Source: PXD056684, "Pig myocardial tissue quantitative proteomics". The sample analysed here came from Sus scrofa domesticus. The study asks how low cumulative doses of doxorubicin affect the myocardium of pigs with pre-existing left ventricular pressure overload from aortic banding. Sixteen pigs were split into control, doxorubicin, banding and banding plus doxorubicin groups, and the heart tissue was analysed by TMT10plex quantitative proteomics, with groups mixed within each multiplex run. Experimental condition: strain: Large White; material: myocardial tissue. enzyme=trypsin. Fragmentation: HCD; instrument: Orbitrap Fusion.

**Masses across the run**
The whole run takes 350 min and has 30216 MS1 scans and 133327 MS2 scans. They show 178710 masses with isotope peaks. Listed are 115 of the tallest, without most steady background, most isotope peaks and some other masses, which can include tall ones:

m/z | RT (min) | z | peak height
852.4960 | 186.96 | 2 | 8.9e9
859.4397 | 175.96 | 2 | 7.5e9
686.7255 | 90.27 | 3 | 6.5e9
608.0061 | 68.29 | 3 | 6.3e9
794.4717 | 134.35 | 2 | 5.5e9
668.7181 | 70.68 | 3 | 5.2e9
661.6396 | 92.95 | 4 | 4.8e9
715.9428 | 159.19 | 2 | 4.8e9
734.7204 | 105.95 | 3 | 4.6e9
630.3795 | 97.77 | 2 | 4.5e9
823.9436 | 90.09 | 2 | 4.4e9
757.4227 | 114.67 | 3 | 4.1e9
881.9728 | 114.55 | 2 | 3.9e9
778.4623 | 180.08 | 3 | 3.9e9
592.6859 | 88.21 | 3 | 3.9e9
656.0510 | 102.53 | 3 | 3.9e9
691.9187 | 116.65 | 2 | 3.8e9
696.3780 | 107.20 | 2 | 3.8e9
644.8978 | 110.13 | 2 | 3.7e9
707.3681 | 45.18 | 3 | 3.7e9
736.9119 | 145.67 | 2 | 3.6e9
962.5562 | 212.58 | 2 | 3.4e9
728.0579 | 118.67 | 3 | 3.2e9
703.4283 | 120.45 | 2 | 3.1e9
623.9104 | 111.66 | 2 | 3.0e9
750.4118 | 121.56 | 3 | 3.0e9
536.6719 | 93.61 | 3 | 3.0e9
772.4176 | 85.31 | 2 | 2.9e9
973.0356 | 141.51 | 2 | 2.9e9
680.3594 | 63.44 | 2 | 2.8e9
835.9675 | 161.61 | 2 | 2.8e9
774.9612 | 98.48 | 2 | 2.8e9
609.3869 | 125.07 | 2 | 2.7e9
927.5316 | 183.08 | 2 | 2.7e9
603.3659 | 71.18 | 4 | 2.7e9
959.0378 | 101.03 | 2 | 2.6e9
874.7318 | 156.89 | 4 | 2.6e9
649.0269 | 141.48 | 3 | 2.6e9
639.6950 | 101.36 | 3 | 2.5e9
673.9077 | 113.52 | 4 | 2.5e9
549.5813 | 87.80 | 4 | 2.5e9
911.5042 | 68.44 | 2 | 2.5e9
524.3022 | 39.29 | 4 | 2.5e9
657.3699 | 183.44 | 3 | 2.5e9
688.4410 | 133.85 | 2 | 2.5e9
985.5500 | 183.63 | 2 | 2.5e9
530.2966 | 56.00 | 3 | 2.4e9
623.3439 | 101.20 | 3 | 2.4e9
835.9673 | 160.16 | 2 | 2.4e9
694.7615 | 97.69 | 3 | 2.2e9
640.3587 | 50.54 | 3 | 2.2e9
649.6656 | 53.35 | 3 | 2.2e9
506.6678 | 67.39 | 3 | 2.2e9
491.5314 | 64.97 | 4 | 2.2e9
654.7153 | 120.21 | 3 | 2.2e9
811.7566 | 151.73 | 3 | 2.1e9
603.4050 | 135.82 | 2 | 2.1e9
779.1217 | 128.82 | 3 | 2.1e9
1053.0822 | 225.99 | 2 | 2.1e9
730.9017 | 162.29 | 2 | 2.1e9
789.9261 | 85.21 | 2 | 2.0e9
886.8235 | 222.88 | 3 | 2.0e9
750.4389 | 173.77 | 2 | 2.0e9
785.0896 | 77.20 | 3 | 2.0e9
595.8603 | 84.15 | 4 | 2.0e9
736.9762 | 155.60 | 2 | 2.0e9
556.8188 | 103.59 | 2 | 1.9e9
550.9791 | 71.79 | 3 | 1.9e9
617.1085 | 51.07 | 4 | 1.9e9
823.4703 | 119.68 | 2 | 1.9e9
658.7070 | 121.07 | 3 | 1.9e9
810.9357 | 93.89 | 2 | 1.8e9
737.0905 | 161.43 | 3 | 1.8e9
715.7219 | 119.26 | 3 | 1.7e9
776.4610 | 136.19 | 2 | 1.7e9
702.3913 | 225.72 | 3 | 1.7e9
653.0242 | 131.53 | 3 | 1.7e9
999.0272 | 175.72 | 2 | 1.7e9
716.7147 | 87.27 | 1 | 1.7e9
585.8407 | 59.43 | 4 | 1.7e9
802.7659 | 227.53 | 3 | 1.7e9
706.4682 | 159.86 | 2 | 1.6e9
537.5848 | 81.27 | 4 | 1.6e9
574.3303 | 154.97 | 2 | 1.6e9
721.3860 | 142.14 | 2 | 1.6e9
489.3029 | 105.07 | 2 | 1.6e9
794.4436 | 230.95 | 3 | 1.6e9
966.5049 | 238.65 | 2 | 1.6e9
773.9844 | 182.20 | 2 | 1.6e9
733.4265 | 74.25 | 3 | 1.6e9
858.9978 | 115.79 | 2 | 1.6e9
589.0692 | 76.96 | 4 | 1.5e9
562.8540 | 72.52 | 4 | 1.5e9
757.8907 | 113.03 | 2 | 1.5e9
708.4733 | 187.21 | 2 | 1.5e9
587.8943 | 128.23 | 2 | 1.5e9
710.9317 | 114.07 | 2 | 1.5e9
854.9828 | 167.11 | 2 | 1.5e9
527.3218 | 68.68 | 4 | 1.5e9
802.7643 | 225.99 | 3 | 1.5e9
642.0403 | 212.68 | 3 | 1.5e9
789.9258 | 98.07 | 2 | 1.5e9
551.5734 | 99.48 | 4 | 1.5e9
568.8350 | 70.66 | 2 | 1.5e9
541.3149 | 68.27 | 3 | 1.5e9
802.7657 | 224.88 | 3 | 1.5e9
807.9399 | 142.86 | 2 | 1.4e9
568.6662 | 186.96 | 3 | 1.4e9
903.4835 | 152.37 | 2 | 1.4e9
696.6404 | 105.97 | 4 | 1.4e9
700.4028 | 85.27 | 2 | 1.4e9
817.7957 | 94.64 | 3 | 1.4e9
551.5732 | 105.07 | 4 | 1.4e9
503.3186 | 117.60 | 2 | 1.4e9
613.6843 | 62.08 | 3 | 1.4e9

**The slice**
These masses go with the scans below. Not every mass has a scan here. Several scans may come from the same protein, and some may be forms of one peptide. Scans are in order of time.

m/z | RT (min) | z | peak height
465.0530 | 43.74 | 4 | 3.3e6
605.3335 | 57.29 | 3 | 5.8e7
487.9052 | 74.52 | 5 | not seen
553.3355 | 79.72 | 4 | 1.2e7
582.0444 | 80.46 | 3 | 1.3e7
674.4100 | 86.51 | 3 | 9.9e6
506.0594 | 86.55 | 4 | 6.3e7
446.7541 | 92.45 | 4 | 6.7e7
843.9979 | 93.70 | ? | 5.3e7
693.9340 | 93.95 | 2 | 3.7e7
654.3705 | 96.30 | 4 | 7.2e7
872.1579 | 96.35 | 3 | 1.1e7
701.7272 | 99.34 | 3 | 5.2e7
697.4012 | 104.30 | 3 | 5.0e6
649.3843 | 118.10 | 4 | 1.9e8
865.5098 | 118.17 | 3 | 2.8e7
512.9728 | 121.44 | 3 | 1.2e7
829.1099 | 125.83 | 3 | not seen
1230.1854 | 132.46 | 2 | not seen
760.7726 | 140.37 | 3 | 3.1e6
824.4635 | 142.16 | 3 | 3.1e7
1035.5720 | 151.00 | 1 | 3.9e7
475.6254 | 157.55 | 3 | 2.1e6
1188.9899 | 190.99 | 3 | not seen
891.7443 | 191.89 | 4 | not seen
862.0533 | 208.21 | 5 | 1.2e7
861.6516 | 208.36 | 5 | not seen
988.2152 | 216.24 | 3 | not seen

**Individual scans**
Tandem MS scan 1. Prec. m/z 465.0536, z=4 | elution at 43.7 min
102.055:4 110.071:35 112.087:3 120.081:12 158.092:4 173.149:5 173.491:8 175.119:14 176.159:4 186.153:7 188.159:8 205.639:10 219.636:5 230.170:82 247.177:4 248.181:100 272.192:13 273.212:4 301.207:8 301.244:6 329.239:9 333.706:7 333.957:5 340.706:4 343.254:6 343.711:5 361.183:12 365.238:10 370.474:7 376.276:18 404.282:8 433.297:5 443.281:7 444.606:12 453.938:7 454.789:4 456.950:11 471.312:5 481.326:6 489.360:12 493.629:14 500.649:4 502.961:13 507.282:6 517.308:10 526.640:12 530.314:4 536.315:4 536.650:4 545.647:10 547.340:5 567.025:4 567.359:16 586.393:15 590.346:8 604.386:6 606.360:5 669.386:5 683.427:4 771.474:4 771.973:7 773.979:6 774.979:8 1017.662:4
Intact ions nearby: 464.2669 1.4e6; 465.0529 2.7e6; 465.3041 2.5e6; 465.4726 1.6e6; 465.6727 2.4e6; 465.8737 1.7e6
Assigned peaks: 376.276: y1 +K(tmt), 489.360: y2 +L, 604.386: y3 +D, 481.326: y4 2+ +K(tmt), 586.393: y6 2+ +PI, 329.239: b1 +(tmt)-V, 443.281: b2 +N, 530.314: b3 +S, 343.711: b4 2+ +R, 456.950: b8 3+, 669.386: b4-NH3, 301.244: a1, 112.087: imm(R-NH3), 230.170: intact tag
Candidate sequences:
#1 (tmt)-VNSRPIK(tmt)DLK(tmt) (confidence 0.99)
Protein: Titin (A0A8D1CN76)

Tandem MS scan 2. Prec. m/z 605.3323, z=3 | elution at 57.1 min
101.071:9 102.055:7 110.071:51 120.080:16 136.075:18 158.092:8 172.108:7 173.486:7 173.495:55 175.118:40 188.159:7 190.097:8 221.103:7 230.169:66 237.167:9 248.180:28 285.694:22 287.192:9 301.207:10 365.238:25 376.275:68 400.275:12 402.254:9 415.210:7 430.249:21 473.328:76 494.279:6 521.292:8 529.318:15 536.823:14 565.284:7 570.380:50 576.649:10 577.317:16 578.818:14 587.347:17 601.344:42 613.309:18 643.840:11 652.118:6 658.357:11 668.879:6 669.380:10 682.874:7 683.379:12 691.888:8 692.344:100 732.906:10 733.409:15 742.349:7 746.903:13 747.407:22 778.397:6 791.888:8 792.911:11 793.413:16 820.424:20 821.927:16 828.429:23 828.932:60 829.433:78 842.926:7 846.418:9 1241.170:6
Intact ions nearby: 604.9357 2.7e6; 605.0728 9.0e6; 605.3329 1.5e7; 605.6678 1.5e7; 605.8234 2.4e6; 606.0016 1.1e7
Assigned peaks: 175.118: y1 +R, 613.309: y4 +YQF, 742.349: y5 +E, 578.818: y7 2+ +GK(tmt), 287.192: b1 +(tmt)-G, 400.275: b2 +L, 529.318: b3 +E, 658.357: b4 +E, 536.823: b6 2+ +GK(tmt), 601.344: b7 2+ +E, 682.874: b8 2+ +Y, 746.903: b9 2+ +Q, 158.092: y1-NH3, 101.071: imm(Q), 102.055: imm(E), 120.080: imm(F), 136.075: imm(Y), 230.169: intact tag, 747.407: b9 2+ isotope
Candidate sequences:
#1 (tmt)-GLEEGK(tmt)EYQFR (confidence 0.99)
Protein: Titin (A0A8D1CN76)

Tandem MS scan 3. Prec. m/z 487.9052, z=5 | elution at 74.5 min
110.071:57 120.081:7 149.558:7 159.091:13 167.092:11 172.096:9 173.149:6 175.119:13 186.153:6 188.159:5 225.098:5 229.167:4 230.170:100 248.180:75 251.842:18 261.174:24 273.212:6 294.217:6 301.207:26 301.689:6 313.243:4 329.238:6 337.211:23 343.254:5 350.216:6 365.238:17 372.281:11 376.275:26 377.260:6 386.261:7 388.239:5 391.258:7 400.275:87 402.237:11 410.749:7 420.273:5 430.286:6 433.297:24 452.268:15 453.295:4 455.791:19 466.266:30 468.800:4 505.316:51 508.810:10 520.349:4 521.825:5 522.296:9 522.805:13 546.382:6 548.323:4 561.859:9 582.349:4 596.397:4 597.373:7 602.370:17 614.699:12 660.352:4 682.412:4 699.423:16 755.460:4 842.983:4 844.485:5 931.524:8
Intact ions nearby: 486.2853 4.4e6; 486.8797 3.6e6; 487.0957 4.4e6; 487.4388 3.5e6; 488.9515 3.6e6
Assigned peaks: 376.275: y1 +K(tmt), 505.316: y2 +E, 602.370: y3 +P, 301.689: y3 2+, 699.423: y4 +P, 350.216: y4 2+, 294.217: b1 2+ +(tmt)-K(tmt), 391.258: b2 2+ +H(cam), 261.174: b2 3+, 337.211: b4 3+ +ID, 561.859: b5 2+ +I, 597.373: b6 2+ +A, 110.071: imm(H), 159.091: imm(W), 230.170: intact tag
Candidate sequences:
#1 (tmt)-K(tmt)H(cam)IDIAWK(tmt)PPEK(tmt) (confidence 0.90)
Protein: Titin (A0A8D1CN76)

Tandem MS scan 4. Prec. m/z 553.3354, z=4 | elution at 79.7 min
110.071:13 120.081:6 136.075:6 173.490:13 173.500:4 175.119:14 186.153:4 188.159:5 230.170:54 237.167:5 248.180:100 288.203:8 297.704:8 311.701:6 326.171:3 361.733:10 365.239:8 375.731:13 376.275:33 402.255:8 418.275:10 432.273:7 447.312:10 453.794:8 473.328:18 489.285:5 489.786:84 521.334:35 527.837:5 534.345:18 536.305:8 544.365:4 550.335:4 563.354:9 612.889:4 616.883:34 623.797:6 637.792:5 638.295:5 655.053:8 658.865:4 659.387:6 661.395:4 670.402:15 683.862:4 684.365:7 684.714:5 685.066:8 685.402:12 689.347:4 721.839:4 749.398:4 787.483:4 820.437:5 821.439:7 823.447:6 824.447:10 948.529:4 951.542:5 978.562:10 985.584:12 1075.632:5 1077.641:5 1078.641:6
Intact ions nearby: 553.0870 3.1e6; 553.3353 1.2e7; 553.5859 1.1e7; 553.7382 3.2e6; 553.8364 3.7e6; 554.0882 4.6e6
Assigned peaks: 376.275: y1 +K(tmt), 473.328: y2 +P, 237.167: y2 2+, 544.365: y3 +A, 659.387: y4 +D, 402.255: b2 +(tmt)-AT, 527.837: b6 2+, 563.354: b7 2+ +A, 612.889: b8 2+ +V, 670.402: b9 2+ +D, 661.395: b9-H2O 2+, 230.170: intact tag
Candidate sequences:
#1 (tmt)-ATPPTK(tmt)AVDPIDAPK(tmt) picked at isotope +2 (confidence 0.90)
Protein: Titin (A0A8D1CN76)

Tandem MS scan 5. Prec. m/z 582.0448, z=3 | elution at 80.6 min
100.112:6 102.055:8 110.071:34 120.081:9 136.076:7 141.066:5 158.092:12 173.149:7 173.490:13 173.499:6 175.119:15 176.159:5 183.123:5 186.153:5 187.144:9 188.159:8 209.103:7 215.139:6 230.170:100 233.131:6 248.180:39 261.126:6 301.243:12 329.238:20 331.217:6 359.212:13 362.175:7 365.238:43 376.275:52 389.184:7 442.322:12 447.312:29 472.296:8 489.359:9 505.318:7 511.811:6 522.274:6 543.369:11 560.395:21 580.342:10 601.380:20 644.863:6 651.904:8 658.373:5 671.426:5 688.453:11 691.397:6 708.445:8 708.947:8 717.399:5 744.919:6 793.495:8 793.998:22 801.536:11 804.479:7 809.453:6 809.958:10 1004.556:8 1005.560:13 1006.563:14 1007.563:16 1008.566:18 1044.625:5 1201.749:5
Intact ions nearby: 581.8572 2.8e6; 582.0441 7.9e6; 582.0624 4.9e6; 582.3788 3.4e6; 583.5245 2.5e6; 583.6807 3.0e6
Assigned peaks: 376.275: y1 +K(tmt), 1201.749: y6, 601.380: y6 2+, 651.904: y7 2+ +T, 708.445: y8 2+ +I, 329.238: b1 +(tmt)-V, 442.322: b2 +I, 543.369: b3 +T, 301.243: a1, 102.055: imm(E), 230.170: intact tag, 708.947: y8 2+ isotope
Candidate sequences:
#1 (tmt)-VITPEEIK(tmt)K(tmt) (confidence 0.98)
Protein: Titin (A0A8D1CN76)

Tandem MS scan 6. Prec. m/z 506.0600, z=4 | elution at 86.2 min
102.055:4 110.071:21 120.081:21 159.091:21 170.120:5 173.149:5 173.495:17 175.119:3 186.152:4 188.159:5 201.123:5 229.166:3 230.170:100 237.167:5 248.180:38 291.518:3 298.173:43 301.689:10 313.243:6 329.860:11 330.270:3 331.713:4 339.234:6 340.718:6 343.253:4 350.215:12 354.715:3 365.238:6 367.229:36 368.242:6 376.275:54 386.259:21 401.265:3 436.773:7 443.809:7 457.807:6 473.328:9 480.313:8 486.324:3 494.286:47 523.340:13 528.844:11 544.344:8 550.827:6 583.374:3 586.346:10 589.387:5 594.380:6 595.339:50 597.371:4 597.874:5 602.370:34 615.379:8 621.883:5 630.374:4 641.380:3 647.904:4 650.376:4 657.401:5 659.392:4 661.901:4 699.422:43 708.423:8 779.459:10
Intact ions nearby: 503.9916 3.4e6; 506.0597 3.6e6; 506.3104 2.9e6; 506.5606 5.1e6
Against scan 3, this peptide measures about 414.28 Da lighter. Recurring here: that scan's y1, y3, y3 2+, y4 and y4 2+. Shifted by that mass, divided by the ion's charge: that scan's b5 2+ to 354.715 (b4 2+ here).
Assigned peaks: 376.275: y1 +K(tmt), 602.370: y3 +PE, 301.689: y3 2+, 699.422: y4 +P, 350.215: y4 2+, 528.844: y5 2+ +K(tmt), 621.883: y6 2+ +W, 657.401: y7 2+ +A, 367.229: b1 +(tmt)-H, 480.313: b2 +I, 595.339: b3 +D, 298.173: b3 2+, 708.423: b4 +I, 354.715: b4 2+, 779.459: b5 +A, 661.901: b7 2+ +WK(tmt), 339.234: a1, 544.344: int WK(tmt), 615.379: int AWK(tmt), 102.055: imm(E), 110.071: imm(H), 159.091: imm(W), 230.170: intact tag
Candidate sequences:
#1 (tmt)-HIDIAWK(tmt)PPEK(tmt) (confidence 0.99)
Protein: Titin (A0A8D1CN76)

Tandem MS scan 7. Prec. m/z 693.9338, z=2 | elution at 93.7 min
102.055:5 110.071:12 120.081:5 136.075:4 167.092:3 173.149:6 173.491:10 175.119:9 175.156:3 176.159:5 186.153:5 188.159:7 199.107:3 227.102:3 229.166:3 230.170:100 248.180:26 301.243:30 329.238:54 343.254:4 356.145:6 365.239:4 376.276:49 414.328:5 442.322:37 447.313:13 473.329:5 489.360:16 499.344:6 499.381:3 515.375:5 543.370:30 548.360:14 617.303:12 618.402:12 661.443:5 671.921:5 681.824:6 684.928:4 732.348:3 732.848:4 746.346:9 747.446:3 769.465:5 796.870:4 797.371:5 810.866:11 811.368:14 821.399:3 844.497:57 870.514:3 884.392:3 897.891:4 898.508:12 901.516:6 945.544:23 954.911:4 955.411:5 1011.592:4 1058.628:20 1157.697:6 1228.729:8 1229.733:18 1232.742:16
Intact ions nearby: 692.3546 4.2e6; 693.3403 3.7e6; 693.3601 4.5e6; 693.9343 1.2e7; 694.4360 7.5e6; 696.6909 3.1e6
Compared with scan 5, this peptide measures about 357.26 Da lighter. Recurring here: scan 5's b1, b2, b3 and y1. Shifted by that mass: scan 5's y6 to 844.497 (y5 here).
Assigned peaks: 376.276: y1 +K(tmt), 489.360: y2 +I, 618.402: y3 +E, 747.446: y4 +E, 844.497: y5 +P, 945.544: y6 +T, 1058.628: y7 +I, 329.238: b1 +(tmt)-V, 442.322: b2 +I, 543.370: b3 +T, 769.465: b5 +PE, 898.508: b6 +E, 1011.592: b7 +I, 301.243: a1, 414.328: a2, 515.375: a3, 870.514: a6, 684.928: precursor-H2O 2+, 199.107: int TP, 227.102: int PE, 356.145: int PEE, 102.055: imm(E), 230.170: intact tag
Candidate sequences:
#1 (tmt)-VITPEEIK(tmt) (confidence 0.99)
Protein: Titin (A0A8D1CN76)

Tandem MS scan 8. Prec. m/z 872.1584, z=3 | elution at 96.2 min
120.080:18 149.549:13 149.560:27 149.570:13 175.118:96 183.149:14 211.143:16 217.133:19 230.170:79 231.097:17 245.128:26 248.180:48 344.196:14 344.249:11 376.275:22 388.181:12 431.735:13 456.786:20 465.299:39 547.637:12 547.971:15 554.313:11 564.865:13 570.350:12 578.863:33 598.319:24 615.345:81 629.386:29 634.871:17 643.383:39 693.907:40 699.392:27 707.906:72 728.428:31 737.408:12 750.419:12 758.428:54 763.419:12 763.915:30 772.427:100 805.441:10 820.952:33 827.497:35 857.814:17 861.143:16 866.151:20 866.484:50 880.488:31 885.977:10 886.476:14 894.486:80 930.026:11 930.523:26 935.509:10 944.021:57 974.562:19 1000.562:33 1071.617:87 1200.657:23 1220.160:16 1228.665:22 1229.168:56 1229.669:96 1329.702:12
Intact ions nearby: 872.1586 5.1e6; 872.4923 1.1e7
Assigned peaks: 175.118: y1 +R, 615.345: y5, 728.428: y6 +L, 827.497: y7 +V, 974.562: y8 +F, 1071.617: y9 +P, 1200.657: y10 +E, 1329.702: y11 +E, 465.299: b4 2+, 578.863: b6 2+ +VQ, 643.383: b7 2+ +E, 707.906: b8 2+ +E, 772.427: b9 2+ +E, 820.952: b10 2+ +P, 894.486: b11 2+ +F, 944.021: b12 2+ +V, 1000.562: b13 2+ +L, 388.181: y3-NH3, 598.319: y5-NH3, 456.786: b4-NH3 2+, 570.350: b6-NH3 2+, 634.871: b7-NH3 2+, 699.392: b8-NH3 2+, 763.419: b9-H2O 2+, 763.915: b9-NH3 2+, 885.977: b11-NH3 2+, 935.509: b12-NH3 2+, 866.151: precursor-H2O 3+, 866.484: precursor-NH3 3+, 183.149: int LP-CO, 211.143: int LP, 217.133: int PF-CO, 231.097: int TE, 245.128: int PF, 344.196: int PFV, 120.080: imm(F), 230.170: intact tag, 886.476: b11-NH3 2+ isotope
Candidate sequences:
#1 (tmt)-RK(tmt)GEVQEEEPFVLPLTER (confidence 0.99)
Protein: Titin (A0A8D1CN76)

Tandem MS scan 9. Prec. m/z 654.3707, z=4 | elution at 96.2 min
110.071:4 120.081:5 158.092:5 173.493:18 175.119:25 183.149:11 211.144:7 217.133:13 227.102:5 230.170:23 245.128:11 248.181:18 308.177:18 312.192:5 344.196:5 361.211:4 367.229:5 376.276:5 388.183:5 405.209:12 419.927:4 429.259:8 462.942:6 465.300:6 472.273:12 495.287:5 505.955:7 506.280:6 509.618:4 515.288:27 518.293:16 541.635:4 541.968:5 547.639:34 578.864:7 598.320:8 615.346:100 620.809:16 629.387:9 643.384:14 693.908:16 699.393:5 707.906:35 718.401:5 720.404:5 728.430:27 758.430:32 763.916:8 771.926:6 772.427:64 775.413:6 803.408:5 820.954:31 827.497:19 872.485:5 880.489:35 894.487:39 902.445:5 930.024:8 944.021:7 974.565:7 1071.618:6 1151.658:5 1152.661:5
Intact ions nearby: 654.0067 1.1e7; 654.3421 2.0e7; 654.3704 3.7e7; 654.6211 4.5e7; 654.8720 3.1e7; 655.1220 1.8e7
The same neutral mass as scan 8, at another charge and at about the same time. Recurring here: that scan's b11 2+, b12 2+, y1, y5, y6, y7, y8 and y9.
Assigned peaks: 175.119: y1 +R, 405.209: y3 +TE, 518.293: y4 +L, 615.346: y5 +P, 308.177: y5 2+, 728.430: y6 +L, 827.497: y7 +V, 974.565: y8 +F, 1071.618: y9 +P, 465.300: b4 2+, 578.864: b6 2+ +VQ, 643.384: b7 2+ +E, 429.259: b7 3+, 707.906: b8 2+ +E, 472.273: b8 3+, 772.427: b9 2+ +E, 515.288: b9 3+, 820.954: b10 2+ +P, 547.639: b10 3+, 894.487: b11 2+ +F, 944.021: b12 2+ +V, 158.092: y1-NH3, 388.183: y3-NH3, 598.320: y5-NH3, 699.393: b8-NH3 2+, 763.916: b9-NH3 2+, 183.149: int LP-CO, 211.144: int LP, 217.133: int PF-CO, 227.102: int EP, 245.128: int PF, 312.192: int PLT, 344.196: int PFV, 120.081: imm(F), 230.170: intact tag
Candidate sequences:
#1 (tmt)-RK(tmt)GEVQEEEPFVLPLTER (confidence 0.99)
Protein: Titin (A0A8D1CN76)

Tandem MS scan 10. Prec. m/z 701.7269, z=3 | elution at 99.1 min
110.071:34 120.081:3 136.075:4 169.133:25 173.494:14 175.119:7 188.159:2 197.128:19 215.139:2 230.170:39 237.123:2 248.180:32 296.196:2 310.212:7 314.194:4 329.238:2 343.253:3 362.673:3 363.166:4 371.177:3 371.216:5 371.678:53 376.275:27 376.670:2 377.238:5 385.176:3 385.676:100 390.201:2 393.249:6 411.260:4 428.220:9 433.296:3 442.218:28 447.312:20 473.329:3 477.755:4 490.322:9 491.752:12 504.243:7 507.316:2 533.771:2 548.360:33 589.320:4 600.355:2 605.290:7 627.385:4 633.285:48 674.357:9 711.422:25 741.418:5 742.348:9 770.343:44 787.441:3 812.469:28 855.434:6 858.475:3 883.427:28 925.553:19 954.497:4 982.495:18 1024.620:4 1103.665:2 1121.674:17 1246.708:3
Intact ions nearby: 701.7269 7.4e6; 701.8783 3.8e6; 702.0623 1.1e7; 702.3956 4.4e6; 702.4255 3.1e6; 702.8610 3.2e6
Assigned peaks: 376.275: y1 +K(tmt), 447.312: y2 +A, 548.360: y3 +T, 711.422: y4 +Y, 812.469: y5 +T, 925.553: y6 +L, 1024.620: y7 +V, 1121.674: y8 +P, 390.201: b1 +(tmt)-C(cam), 504.243: b2 +N, 633.285: b3 +E, 770.343: b4 +H, 385.676: b4 2+, 883.427: b5 +L, 442.218: b5 2+, 982.495: b6 +V, 491.752: b6 2+, 1103.665: y8-H2O, 376.670: b4-H2O 2+, 605.290: a3, 742.348: a4, 855.434: a5, 954.497: a6, 169.133: int VP-CO, 197.128: int VP, 215.139: int LT, 296.196: int VPV, 310.212: int LVP, 411.260: int PVLT, 110.071: imm(H), 136.075: imm(Y), 230.170: intact tag
Candidate sequences:
#1 (tmt)-C(cam)NEHLVPVLTYTAK(tmt) (confidence 0.99)
Protein: Titin (A0A8D1CN76)

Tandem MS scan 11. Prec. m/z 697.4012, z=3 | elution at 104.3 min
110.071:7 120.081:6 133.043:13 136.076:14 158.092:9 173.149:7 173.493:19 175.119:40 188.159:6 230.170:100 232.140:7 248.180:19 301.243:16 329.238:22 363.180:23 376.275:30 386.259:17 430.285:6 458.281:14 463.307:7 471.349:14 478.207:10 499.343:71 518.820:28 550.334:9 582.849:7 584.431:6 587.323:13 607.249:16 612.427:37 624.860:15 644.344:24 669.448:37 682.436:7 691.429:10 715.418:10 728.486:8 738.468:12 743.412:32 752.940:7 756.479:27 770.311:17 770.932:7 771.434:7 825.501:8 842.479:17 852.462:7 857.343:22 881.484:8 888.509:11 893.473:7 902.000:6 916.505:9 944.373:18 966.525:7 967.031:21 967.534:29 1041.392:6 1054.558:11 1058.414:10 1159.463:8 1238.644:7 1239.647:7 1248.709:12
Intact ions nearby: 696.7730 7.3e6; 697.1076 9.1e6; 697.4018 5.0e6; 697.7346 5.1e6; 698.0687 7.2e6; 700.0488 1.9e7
Assigned peaks: 175.119: y1 +R, 550.334: y4 +YVL, 518.820: y6 2+ +K(tmt)E, 1248.709: y8 +PD, 624.860: y8 2+, 881.484: y13 2+, 329.238: b1 +(tmt)-V, 458.281: b2 +E, 587.323: b3 +E, 644.344: b4 +G, 743.412: b5 +V, 842.479: b6 +V, 1054.558: b8 +PD, 770.932: b10 2+ +K(tmt)E, 852.462: b11 2+ +Y, 902.000: b12 2+ +V, 158.092: y1-NH3, 715.418: y10-NH3 2+, 301.243: a1, 430.285: a2, 136.076: imm(Y), 230.170: intact tag, 771.434: b10 2+ isotope
Candidate sequences:
#1 (tmt)-VEEGVVPDK(tmt)EYVLR (confidence 0.99)
Protein: Titin (A0A8D1CN76)

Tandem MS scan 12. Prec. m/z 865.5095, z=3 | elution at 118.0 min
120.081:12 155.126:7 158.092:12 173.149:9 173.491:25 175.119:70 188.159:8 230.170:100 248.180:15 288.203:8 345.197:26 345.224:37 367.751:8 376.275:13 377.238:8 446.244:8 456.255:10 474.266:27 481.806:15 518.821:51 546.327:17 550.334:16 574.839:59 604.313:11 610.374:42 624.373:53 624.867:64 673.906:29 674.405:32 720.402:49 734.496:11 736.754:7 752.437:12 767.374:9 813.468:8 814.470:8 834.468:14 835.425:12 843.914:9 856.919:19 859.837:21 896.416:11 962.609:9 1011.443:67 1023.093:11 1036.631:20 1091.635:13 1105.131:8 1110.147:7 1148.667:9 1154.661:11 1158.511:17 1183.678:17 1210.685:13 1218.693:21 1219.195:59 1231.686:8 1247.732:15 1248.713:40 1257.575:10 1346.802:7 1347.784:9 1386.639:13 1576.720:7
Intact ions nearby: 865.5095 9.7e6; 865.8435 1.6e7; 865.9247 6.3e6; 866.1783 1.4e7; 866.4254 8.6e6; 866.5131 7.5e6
Relative to scan 11, this peptide measures about 504.32 Da heavier. The peaks in common include that scan's y1, y4, y6 2+, y8 and y8 2+. Shifted by that mass, divided by the ion's charge: that scan's b2 to 962.609 (b4 here), b4 to 1148.667 (b6 here), b5 to 1247.732 (b7 here), b6 to 1346.802 (b8 here), b10 2+ to 1023.093 (b12 2+ here).
Assigned peaks: 175.119: y1 +R, 288.203: y2 +L, 550.334: y4 +YV, 1036.631: y6 +K(tmt)E, 518.821: y6 2+, 1248.713: y8 +PD, 624.867: y8 2+, 1347.784: y9 +V, 752.437: y11 2+ +GV, 377.238: b1 +(tmt)-F, 734.496: b2 +K(tmt), 367.751: b2 2+, 962.609: b4 +VE, 481.806: b4 2+, 546.327: b5 2+ +E, 1148.667: b6 +G, 574.839: b6 2+, 1247.732: b7 +V, 624.373: b7 2+, 1346.802: b8 +V, 673.906: b8 2+, 1023.093: b12 2+, 158.092: y1-NH3, 1231.686: y8-NH3, 859.837: precursor-NH3 3+, 120.081: imm(F), 230.170: intact tag, 674.405: b8 2+ isotope
Candidate sequences:
#1 (tmt)-FK(tmt)VEEGVVPDK(tmt)EYVLR (confidence 0.99)
Protein: Titin (A0A8D1CN76)
Likely interfering peptide: (tmt)-DTGTYEDFVEGLR/2 at m/z 865.92, with 345.224: y3, 446.244: b2, 474.266: y4, 604.313: b4, 720.402: y6, 767.374: b5, 835.425: y7, 896.416: b6, 1011.443: b7, 1158.511: b8, 1257.575: b9

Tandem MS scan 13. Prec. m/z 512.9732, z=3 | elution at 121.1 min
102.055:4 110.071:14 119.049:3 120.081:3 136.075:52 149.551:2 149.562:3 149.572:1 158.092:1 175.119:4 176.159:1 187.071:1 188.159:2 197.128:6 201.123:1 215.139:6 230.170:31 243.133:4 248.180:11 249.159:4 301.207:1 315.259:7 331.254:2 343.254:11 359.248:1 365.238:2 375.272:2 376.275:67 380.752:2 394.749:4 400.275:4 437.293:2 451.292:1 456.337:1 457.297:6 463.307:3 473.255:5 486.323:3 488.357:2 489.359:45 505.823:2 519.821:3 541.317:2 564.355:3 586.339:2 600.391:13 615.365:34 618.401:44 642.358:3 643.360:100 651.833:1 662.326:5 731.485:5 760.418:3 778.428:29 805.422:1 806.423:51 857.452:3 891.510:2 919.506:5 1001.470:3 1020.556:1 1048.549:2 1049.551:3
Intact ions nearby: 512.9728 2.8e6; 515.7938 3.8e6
Assigned peaks: 376.275: y1 +K(tmt), 489.359: y2 +L, 618.401: y3 +E, 731.485: y4 +I, 343.254: b1 +(tmt)-I, 400.275: b2 +G, 457.297: b3 +G, 643.360: b5 +GE, 806.423: b6 +Y, 919.506: b7 +I, 1048.549: b8 +E, 359.248: y1-NH3, 600.391: y3-H2O, 315.259: a1, 615.365: a5, 778.428: a6, 891.510: a7, 1020.556: a8, 187.071: int GE, 215.139: int IE-CO, 243.133: int IE, 102.055: imm(E), 136.075: imm(Y), 230.170: intact tag, 1049.551: b8 isotope
Candidate sequences:
#1 (tmt)-IGGGEYIELK(tmt) (confidence 0.99)
Protein: Titin (A0A8D1CN76)

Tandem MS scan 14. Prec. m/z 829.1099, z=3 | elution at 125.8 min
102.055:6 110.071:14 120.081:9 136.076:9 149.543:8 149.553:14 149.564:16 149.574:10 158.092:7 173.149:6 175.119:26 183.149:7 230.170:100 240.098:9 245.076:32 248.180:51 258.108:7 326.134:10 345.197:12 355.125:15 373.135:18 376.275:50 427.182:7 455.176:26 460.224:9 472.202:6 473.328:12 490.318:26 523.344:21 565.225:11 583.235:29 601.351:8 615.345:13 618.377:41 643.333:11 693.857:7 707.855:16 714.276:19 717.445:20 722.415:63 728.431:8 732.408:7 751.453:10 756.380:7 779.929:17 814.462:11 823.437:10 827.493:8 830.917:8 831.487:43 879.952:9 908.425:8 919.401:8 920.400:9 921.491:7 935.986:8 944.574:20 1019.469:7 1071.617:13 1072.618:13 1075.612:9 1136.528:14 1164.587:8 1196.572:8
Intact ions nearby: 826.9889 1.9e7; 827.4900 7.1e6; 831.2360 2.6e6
Assigned peaks: -
Candidate sequences: unidentified

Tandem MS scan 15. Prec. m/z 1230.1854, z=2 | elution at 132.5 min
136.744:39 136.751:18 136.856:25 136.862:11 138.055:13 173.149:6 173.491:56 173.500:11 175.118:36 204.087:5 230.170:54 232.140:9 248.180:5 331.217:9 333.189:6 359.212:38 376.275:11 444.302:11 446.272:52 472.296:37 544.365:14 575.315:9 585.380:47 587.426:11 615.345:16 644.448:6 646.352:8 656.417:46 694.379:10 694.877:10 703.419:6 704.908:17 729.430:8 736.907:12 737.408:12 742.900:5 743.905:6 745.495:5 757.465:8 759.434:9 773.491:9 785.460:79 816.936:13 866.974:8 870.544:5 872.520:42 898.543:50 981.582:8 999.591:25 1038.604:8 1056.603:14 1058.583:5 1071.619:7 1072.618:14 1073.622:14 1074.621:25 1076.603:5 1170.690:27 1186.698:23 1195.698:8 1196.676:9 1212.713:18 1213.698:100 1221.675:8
Assigned peaks: 175.118: y1 +R, 615.345: y5, 1071.619: y9, 587.426: b1 +(tmt)-K(tmt), 644.448: b2 +G, 773.491: b3 +E, 694.379: b8 2+, 742.900: b9 2+ +P, 745.495: a3, 230.170: intact tag, 694.877: b8 2+ isotope, 1072.618: y9 isotope, 1073.622: y9 2nd isotope
Candidate sequences:
#1 (tmt)-K(tmt)GEVQEEEPFVLPLTER picked at isotope +1 (confidence 0.70)
Protein: Titin (A0A8D1CN76), if the peptide is right

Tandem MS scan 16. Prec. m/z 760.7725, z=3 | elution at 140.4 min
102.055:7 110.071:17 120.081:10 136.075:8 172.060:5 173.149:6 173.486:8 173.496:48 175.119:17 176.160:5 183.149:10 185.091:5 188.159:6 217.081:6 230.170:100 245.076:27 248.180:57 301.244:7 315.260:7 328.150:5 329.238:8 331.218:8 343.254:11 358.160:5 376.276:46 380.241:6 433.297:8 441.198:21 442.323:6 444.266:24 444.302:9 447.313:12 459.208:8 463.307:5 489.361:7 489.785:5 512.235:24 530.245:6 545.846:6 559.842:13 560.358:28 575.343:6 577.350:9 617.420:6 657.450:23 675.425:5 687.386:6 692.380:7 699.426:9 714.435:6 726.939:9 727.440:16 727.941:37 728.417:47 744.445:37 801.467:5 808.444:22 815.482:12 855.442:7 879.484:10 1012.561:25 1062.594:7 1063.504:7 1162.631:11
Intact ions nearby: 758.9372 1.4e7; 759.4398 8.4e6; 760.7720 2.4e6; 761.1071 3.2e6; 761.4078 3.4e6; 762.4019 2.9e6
Assigned peaks: 376.276: y1 +K(tmt), 463.307: y2 +S, 577.350: y4 +GG, 692.380: y5 +D, 855.442: y6 +Y, 1162.631: y9 +PPL, 331.218: b1 +(tmt)-T, 444.302: b2 +I, 575.343: b3 +M, 559.842: b5 2+ +WK(tmt), 136.075: imm(Y), 230.170: intact tag
Candidate sequences:
#1 (tmt)-TIMWK(tmt)PPLYDGGSK(tmt) (confidence 0.90)
Protein: Titin (A0A8D1CN76)

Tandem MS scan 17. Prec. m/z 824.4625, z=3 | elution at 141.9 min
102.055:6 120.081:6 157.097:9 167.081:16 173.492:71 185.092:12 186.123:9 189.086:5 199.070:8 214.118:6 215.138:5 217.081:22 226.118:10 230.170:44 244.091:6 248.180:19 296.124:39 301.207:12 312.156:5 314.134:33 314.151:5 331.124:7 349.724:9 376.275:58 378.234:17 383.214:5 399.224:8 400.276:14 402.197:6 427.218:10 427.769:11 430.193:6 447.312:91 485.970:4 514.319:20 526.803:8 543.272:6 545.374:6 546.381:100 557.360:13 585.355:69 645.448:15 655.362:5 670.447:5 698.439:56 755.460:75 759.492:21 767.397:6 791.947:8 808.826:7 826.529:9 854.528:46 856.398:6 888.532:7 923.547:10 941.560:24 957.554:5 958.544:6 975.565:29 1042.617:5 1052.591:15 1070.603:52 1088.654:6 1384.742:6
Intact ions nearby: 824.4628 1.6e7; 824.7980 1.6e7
Assigned peaks: 376.275: y1 +K(tmt), 447.312: y2 +A, 546.381: y3 +V, 645.448: y4 +V, 759.492: y5 +N, 888.532: y6 +E, 975.565: y7 +S, 1088.654: y8 +I, 301.207: b1 +(tmt)-A, 400.276: b2 +V, 514.319: b3 +N, 585.355: b4 +A, 698.439: b5 +I, 755.460: b6 +G, 854.528: b7 +V, 941.560: b8 +S, 1070.603: b9 +E, 957.554: y7-H2O, 958.544: y7-NH3, 1384.742: y11-NH3, 923.547: b8-H2O, 1052.591: b9-H2O, 557.360: a4, 670.447: a5, 826.529: a7, 157.097: int GV, 167.081: int PS-H2O, 185.092: int PS, 186.123: int VN-CO, 189.086: int SE-CO, 199.070: int SE-H2O, 214.118: int VN, 217.081: int SE, 244.091: int EN, 296.124: int SEP-H2O, 314.134: int SEP, 331.124: int SEN, 427.218: int PSEI, 430.193: int SENV, 102.055: imm(E), 230.170: intact tag
Candidate sequences:
#1 (tmt)-AVNAIGVSEPSEISENVVAK(tmt) (confidence 0.99)
Protein: Titin (A0A8D1CN76)

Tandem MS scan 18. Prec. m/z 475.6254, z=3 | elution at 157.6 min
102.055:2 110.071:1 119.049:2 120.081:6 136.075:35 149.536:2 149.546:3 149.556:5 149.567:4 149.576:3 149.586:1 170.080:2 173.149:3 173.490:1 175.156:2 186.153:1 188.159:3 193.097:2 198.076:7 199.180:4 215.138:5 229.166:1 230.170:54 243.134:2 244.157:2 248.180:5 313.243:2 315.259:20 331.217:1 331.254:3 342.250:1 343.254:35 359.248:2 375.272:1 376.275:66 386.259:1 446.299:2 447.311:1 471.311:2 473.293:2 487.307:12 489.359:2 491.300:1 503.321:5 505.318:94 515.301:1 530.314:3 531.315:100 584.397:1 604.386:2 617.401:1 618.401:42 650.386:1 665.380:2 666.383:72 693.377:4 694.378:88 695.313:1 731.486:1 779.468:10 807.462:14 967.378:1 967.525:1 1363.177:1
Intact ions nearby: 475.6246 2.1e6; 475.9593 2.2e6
Assigned peaks: 376.275: y1 +K(tmt), 505.318: y2 +E, 618.401: y3 +I, 731.486: y4 +I, 343.254: b1 +(tmt)-I, 531.315: b3 +MG, 694.378: b4 +Y, 807.462: b5 +I, 359.248: y1-NH3, 487.307: y2-H2O, 244.157: y2-H2O 2+, 315.259: a1, 446.299: a2, 503.321: a3, 666.383: a4, 779.468: a5, 215.138: int IE-CO, 243.134: int IE, 102.055: imm(E), 136.075: imm(Y), 230.170: intact tag
Candidate sequences:
#1 (tmt)-IMGYIIEK(tmt) (confidence 0.99)
Protein: Titin (A0A8D1CN76)

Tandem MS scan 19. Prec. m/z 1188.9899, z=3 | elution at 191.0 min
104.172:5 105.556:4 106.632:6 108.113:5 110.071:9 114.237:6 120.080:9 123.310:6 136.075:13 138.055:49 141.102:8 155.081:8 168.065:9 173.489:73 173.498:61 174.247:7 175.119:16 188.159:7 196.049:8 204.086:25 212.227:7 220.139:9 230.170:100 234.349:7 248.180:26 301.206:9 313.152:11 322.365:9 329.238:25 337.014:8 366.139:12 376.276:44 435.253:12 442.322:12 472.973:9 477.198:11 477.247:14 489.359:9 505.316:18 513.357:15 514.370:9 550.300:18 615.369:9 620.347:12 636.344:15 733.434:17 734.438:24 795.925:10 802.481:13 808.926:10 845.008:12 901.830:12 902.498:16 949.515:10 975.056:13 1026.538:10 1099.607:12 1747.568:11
Assigned peaks: 376.276: y1 +K(tmt), 505.316: y2 +E, 620.347: y3 +D, 845.008: y10 2+, 975.056: y12 2+ +PY, 1099.607: b8, 550.300: b8 2+, 636.344: b10 2+ +AT, 136.075: imm(Y), 230.170: intact tag
Candidate sequences:
#1 (tmt)-RGDEIALDATISGSPYPTITWLK(tmt)DEK(tmt) picked at isotope +1 (confidence 0.90)
Protein: Titin (A0A8D1CN76)

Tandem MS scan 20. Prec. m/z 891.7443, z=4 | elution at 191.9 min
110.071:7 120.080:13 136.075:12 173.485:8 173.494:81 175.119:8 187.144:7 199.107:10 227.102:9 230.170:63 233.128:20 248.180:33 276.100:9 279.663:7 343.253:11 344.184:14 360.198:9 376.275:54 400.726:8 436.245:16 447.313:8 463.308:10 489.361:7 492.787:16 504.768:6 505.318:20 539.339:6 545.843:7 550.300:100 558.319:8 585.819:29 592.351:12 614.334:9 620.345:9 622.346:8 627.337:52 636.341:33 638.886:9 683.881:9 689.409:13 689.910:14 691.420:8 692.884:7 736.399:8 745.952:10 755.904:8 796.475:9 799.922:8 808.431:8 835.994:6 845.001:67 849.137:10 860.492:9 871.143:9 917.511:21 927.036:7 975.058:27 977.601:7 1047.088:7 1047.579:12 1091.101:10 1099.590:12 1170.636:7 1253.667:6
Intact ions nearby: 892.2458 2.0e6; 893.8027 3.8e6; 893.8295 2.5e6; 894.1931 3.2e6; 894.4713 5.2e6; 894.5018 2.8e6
Assigned peaks: 376.275: y1 +K(tmt), 505.318: y2 +E, 620.345: y3 +D, 977.601: y4 +K(tmt), 545.843: y5 2+ +L, 638.886: y6 2+ +W, 689.409: y7 2+ +T, 745.952: y8 2+ +I, 796.475: y9 2+ +T, 845.001: y10 2+ +P, 975.058: y12 2+ +PY, 1047.088: y14 2+ +GS, 558.319: b3 +(tmt)-RGD, 279.663: b3 2+, 344.184: b4 2+ +E, 400.726: b5 2+ +I, 436.245: b6 2+ +A, 492.787: b7 2+ +L, 1099.590: b8 +D, 550.300: b8 2+, 1170.636: b9 +A, 585.819: b9 2+, 636.341: b10 2+ +T, 692.884: b11 2+ +I, 736.399: b12 2+ +S, 808.431: b14 2+ +GS, 835.994: y10-H2O 2+, 1253.667: b10-H2O, 627.337: b10-H2O 2+, 683.881: b11-H2O 2+, 755.904: b13-H2O 2+, 199.107: int PT, 136.075: imm(Y), 230.170: intact tag, 689.910: y7 2+ isotope
Candidate sequences:
#1 (tmt)-RGDEIALDATISGSPYPTITWLK(tmt)DEK(tmt) (confidence 0.99)
Protein: Titin (A0A8D1CN76)

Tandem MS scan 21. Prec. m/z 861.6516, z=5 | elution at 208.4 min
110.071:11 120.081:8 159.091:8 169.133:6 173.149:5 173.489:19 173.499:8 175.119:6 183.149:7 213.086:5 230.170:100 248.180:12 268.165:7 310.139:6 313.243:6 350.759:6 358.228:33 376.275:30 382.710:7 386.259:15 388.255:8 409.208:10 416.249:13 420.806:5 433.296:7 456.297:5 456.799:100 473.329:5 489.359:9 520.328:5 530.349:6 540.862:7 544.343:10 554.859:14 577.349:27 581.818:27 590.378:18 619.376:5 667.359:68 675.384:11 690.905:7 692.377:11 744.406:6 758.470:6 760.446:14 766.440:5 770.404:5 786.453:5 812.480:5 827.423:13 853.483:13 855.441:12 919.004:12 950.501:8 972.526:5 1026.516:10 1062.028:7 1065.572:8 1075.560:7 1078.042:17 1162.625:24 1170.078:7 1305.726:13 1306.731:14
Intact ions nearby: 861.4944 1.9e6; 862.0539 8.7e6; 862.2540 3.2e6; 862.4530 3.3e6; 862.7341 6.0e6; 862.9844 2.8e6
Compared with scan 16, the neutral mass is about 2023.93 Da heavier. Recurring here: that scan's y1, y4, y5, y6 and y9.
Assigned peaks: 376.275: y1 +K(tmt), 520.328: y3 +GS, 577.349: y4 +G, 692.377: y5 +D, 855.441: y6 +Y, 1065.572: y8 +PL, 1162.625: y9 +P, 581.818: y9 2+, 760.446: y10 2+ +K(tmt), 853.483: y11 2+ +W, 919.004: y12 2+ +M, 358.228: b1 +(tmt)-Q, 667.359: b4 +PPD, 1075.560: b8, 770.404: b12 2+, 827.423: b13 2+ +N, 1026.516: b17 2+, 1062.028: b18 2+ +A, 310.139: int PPD, 409.208: int DPPV, 675.384: int MWK(tmt), 110.071: imm(H), 159.091: imm(W), 230.170: intact tag
Candidate sequences:
#1 (tmt)-QPPDPPVDVEVHNPTAEAMTIMWK(tmt)PPLYDGGSK(tmt) (confidence 0.99)
Protein: Titin (A0A8D1CN76)

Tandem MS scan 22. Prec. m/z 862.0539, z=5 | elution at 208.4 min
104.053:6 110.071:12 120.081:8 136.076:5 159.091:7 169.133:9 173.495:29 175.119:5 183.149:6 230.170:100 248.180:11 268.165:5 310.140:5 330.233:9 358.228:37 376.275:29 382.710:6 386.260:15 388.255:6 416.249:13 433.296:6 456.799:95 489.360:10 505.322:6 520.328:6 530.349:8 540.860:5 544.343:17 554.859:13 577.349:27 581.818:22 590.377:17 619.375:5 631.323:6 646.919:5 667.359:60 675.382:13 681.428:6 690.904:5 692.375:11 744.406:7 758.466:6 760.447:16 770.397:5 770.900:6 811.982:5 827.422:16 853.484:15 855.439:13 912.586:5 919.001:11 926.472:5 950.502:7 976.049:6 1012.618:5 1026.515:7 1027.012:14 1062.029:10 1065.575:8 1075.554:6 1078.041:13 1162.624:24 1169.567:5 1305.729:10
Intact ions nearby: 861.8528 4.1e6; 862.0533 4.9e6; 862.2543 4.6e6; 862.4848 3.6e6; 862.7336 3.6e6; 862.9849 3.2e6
Assigned peaks: 376.275: y1 +K(tmt), 520.328: y3 +GS, 577.349: y4 +G, 692.375: y5 +D, 855.439: y6 +Y, 1065.575: y8 +PL, 1162.624: y9 +P, 581.818: y9 2+, 760.447: y10 2+ +K(tmt), 853.484: y11 2+ +W, 919.001: y12 2+ +M, 358.228: b1 +(tmt)-Q, 667.359: b4 +PPD, 1075.554: b8, 770.397: b12 2+, 827.422: b13 2+ +N, 926.472: b15 2+ +PT, 1026.515: b17 2+ +AE, 1062.029: b18 2+ +A, 1169.567: b20-NH3 2+, 330.233: a1, 310.140: int PPD, 544.343: int WK(tmt), 675.382: int MWK(tmt), 104.053: imm(M), 110.071: imm(H), 136.076: imm(Y), 159.091: imm(W), 230.170: intact tag, 770.900: b12 2+ isotope, 1027.012: b17 2+ isotope
Candidate sequences:
#1 (tmt)-QPPDPPVDVEVHNPTAEAMTIMWK(tmt)PPLYDGGSK(tmt) picked at isotope +2 (confidence 0.99)
Protein: Titin (A0A8D1CN76)

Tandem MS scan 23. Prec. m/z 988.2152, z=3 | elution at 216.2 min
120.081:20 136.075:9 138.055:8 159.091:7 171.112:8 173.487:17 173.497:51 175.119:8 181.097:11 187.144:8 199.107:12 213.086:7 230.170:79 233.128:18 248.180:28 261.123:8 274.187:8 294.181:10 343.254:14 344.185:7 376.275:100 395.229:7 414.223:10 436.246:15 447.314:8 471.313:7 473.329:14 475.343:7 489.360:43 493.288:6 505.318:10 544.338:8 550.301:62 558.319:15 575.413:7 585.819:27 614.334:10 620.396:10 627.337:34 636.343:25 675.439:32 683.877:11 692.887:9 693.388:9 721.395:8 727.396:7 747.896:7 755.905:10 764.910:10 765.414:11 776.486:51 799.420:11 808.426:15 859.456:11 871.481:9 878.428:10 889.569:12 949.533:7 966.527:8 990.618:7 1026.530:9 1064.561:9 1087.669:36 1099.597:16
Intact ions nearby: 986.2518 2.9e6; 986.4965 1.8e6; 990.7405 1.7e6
Relative to scan 20, the neutral mass is about 601.32 Da lighter. Recurring here: that scan's b6 2+, b8, b8 2+, b9 2+, b10 2+, b11 2+, b14 2+ and y1. Moved by the same mass, divided by the ion's charge: that scan's y10 2+ to 544.338 (y7 2+ here).
Assigned peaks: 376.275: y1 +K(tmt), 489.360: y2 +L, 675.439: y3 +W, 776.486: y4 +T, 889.569: y5 +I, 990.618: y6 +T, 1087.669: y7 +P, 544.338: y7 2+, 558.319: b3 +(tmt)-RGD, 344.185: b4 2+ +E, 871.481: b6 +IA, 436.246: b6 2+, 1099.597: b8 +LD, 550.301: b8 2+, 585.819: b9 2+ +A, 636.343: b10 2+ +T, 692.887: b11 2+ +I, 764.910: b13 2+ +SG, 808.426: b14 2+ +S, 627.337: b10-H2O 2+, 683.877: b11-H2O 2+, 727.396: b12-H2O 2+, 755.905: b13-H2O 2+, 799.420: b14-H2O 2+, 171.112: int PT-CO, 181.097: int PT-H2O, 199.107: int PT, 233.128: int PY-CO, 261.123: int PY, 136.075: imm(Y), 159.091: imm(W), 230.170: intact tag, 693.388: b11 2+ isotope, 765.414: b13 2+ isotope
Candidate sequences:
#1 (tmt)-RGDEIALDATISGSPYPTITWLK(tmt) (confidence 0.99)
Protein: Titin (A0A8D1CN76)

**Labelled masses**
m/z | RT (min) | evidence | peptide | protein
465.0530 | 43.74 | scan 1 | (tmt)-VNSRPIK(tmt)DLK(tmt) | Titin (A0A8D1CN76)
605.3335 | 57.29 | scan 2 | (tmt)-GLEEGK(tmt)EYQFR | Titin (A0A8D1CN76)
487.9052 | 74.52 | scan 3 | (tmt)-K(tmt)H(cam)IDIAWK(tmt)PPEK(tmt) | Titin (A0A8D1CN76)
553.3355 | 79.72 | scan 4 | (tmt)-ATPPTK(tmt)AVDPIDAPK(tmt) picked at isotope +2 | Titin (A0A8D1CN76)
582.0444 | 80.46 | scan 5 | (tmt)-VITPEEIK(tmt)K(tmt) | Titin (A0A8D1CN76)
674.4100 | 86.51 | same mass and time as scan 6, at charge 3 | (tmt)-HIDIAWK(tmt)PPEK(tmt) | Titin (A0A8D1CN76)
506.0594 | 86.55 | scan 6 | (tmt)-HIDIAWK(tmt)PPEK(tmt) | Titin (A0A8D1CN76)
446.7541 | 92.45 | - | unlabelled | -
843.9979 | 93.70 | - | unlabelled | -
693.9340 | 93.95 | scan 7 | (tmt)-VITPEEIK(tmt) | Titin (A0A8D1CN76)
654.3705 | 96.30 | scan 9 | (tmt)-RK(tmt)GEVQEEEPFVLPLTER | Titin (A0A8D1CN76)
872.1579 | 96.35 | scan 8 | (tmt)-RK(tmt)GEVQEEEPFVLPLTER | Titin (A0A8D1CN76)
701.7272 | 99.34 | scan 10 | (tmt)-C(cam)NEHLVPVLTYTAK(tmt) | Titin (A0A8D1CN76)
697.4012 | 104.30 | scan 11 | (tmt)-VEEGVVPDK(tmt)EYVLR | Titin (A0A8D1CN76)
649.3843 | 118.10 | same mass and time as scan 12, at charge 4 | (tmt)-FK(tmt)VEEGVVPDK(tmt)EYVLR | Titin (A0A8D1CN76)
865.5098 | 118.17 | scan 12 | (tmt)-FK(tmt)VEEGVVPDK(tmt)EYVLR | Titin (A0A8D1CN76)
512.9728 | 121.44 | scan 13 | (tmt)-IGGGEYIELK(tmt) | Titin (A0A8D1CN76)
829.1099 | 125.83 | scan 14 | unlabelled | -
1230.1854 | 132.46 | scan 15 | (tmt)-K(tmt)GEVQEEEPFVLPLTER picked at isotope +1 (uncertain) | Titin (A0A8D1CN76), if the peptide is right
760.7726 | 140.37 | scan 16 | (tmt)-TIMWK(tmt)PPLYDGGSK(tmt) | Titin (A0A8D1CN76)
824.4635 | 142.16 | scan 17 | (tmt)-AVNAIGVSEPSEISENVVAK(tmt) | Titin (A0A8D1CN76)
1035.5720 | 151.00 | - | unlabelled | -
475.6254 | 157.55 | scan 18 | (tmt)-IMGYIIEK(tmt) | Titin (A0A8D1CN76)
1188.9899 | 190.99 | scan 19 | (tmt)-RGDEIALDATISGSPYPTITWLK(tmt)DEK(tmt) picked at isotope +1 | Titin (A0A8D1CN76)
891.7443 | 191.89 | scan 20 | (tmt)-RGDEIALDATISGSPYPTITWLK(tmt)DEK(tmt) | Titin (A0A8D1CN76)
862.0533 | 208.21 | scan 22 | (tmt)-QPPDPPVDVEVHNPTAEAMTIMWK(tmt)PPLYDGGSK(tmt) picked at isotope +2 | Titin (A0A8D1CN76)
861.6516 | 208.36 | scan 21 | (tmt)-QPPDPPVDVEVHNPTAEAMTIMWK(tmt)PPLYDGGSK(tmt) | Titin (A0A8D1CN76)
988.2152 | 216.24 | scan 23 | (tmt)-RGDEIALDATISGSPYPTITWLK(tmt) | Titin (A0A8D1CN76)

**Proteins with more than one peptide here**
- Scans 1, 2, 3, 4, 5, 6, 7, 8, 9, 10, 11, 12, 13, 16, 17, 18, 19, 20, 21, 22 and 23: 18 peptides of Titin (A0A8D1CN76). These scans cover residues 7896-7907, 7931-7956, 7959-7978, 8156-8165, 8175-8215, 8226-8250, 8265-8279, 8290-8324 and 8333-8350 of its 27023 residues. Scan 15 may belong here too.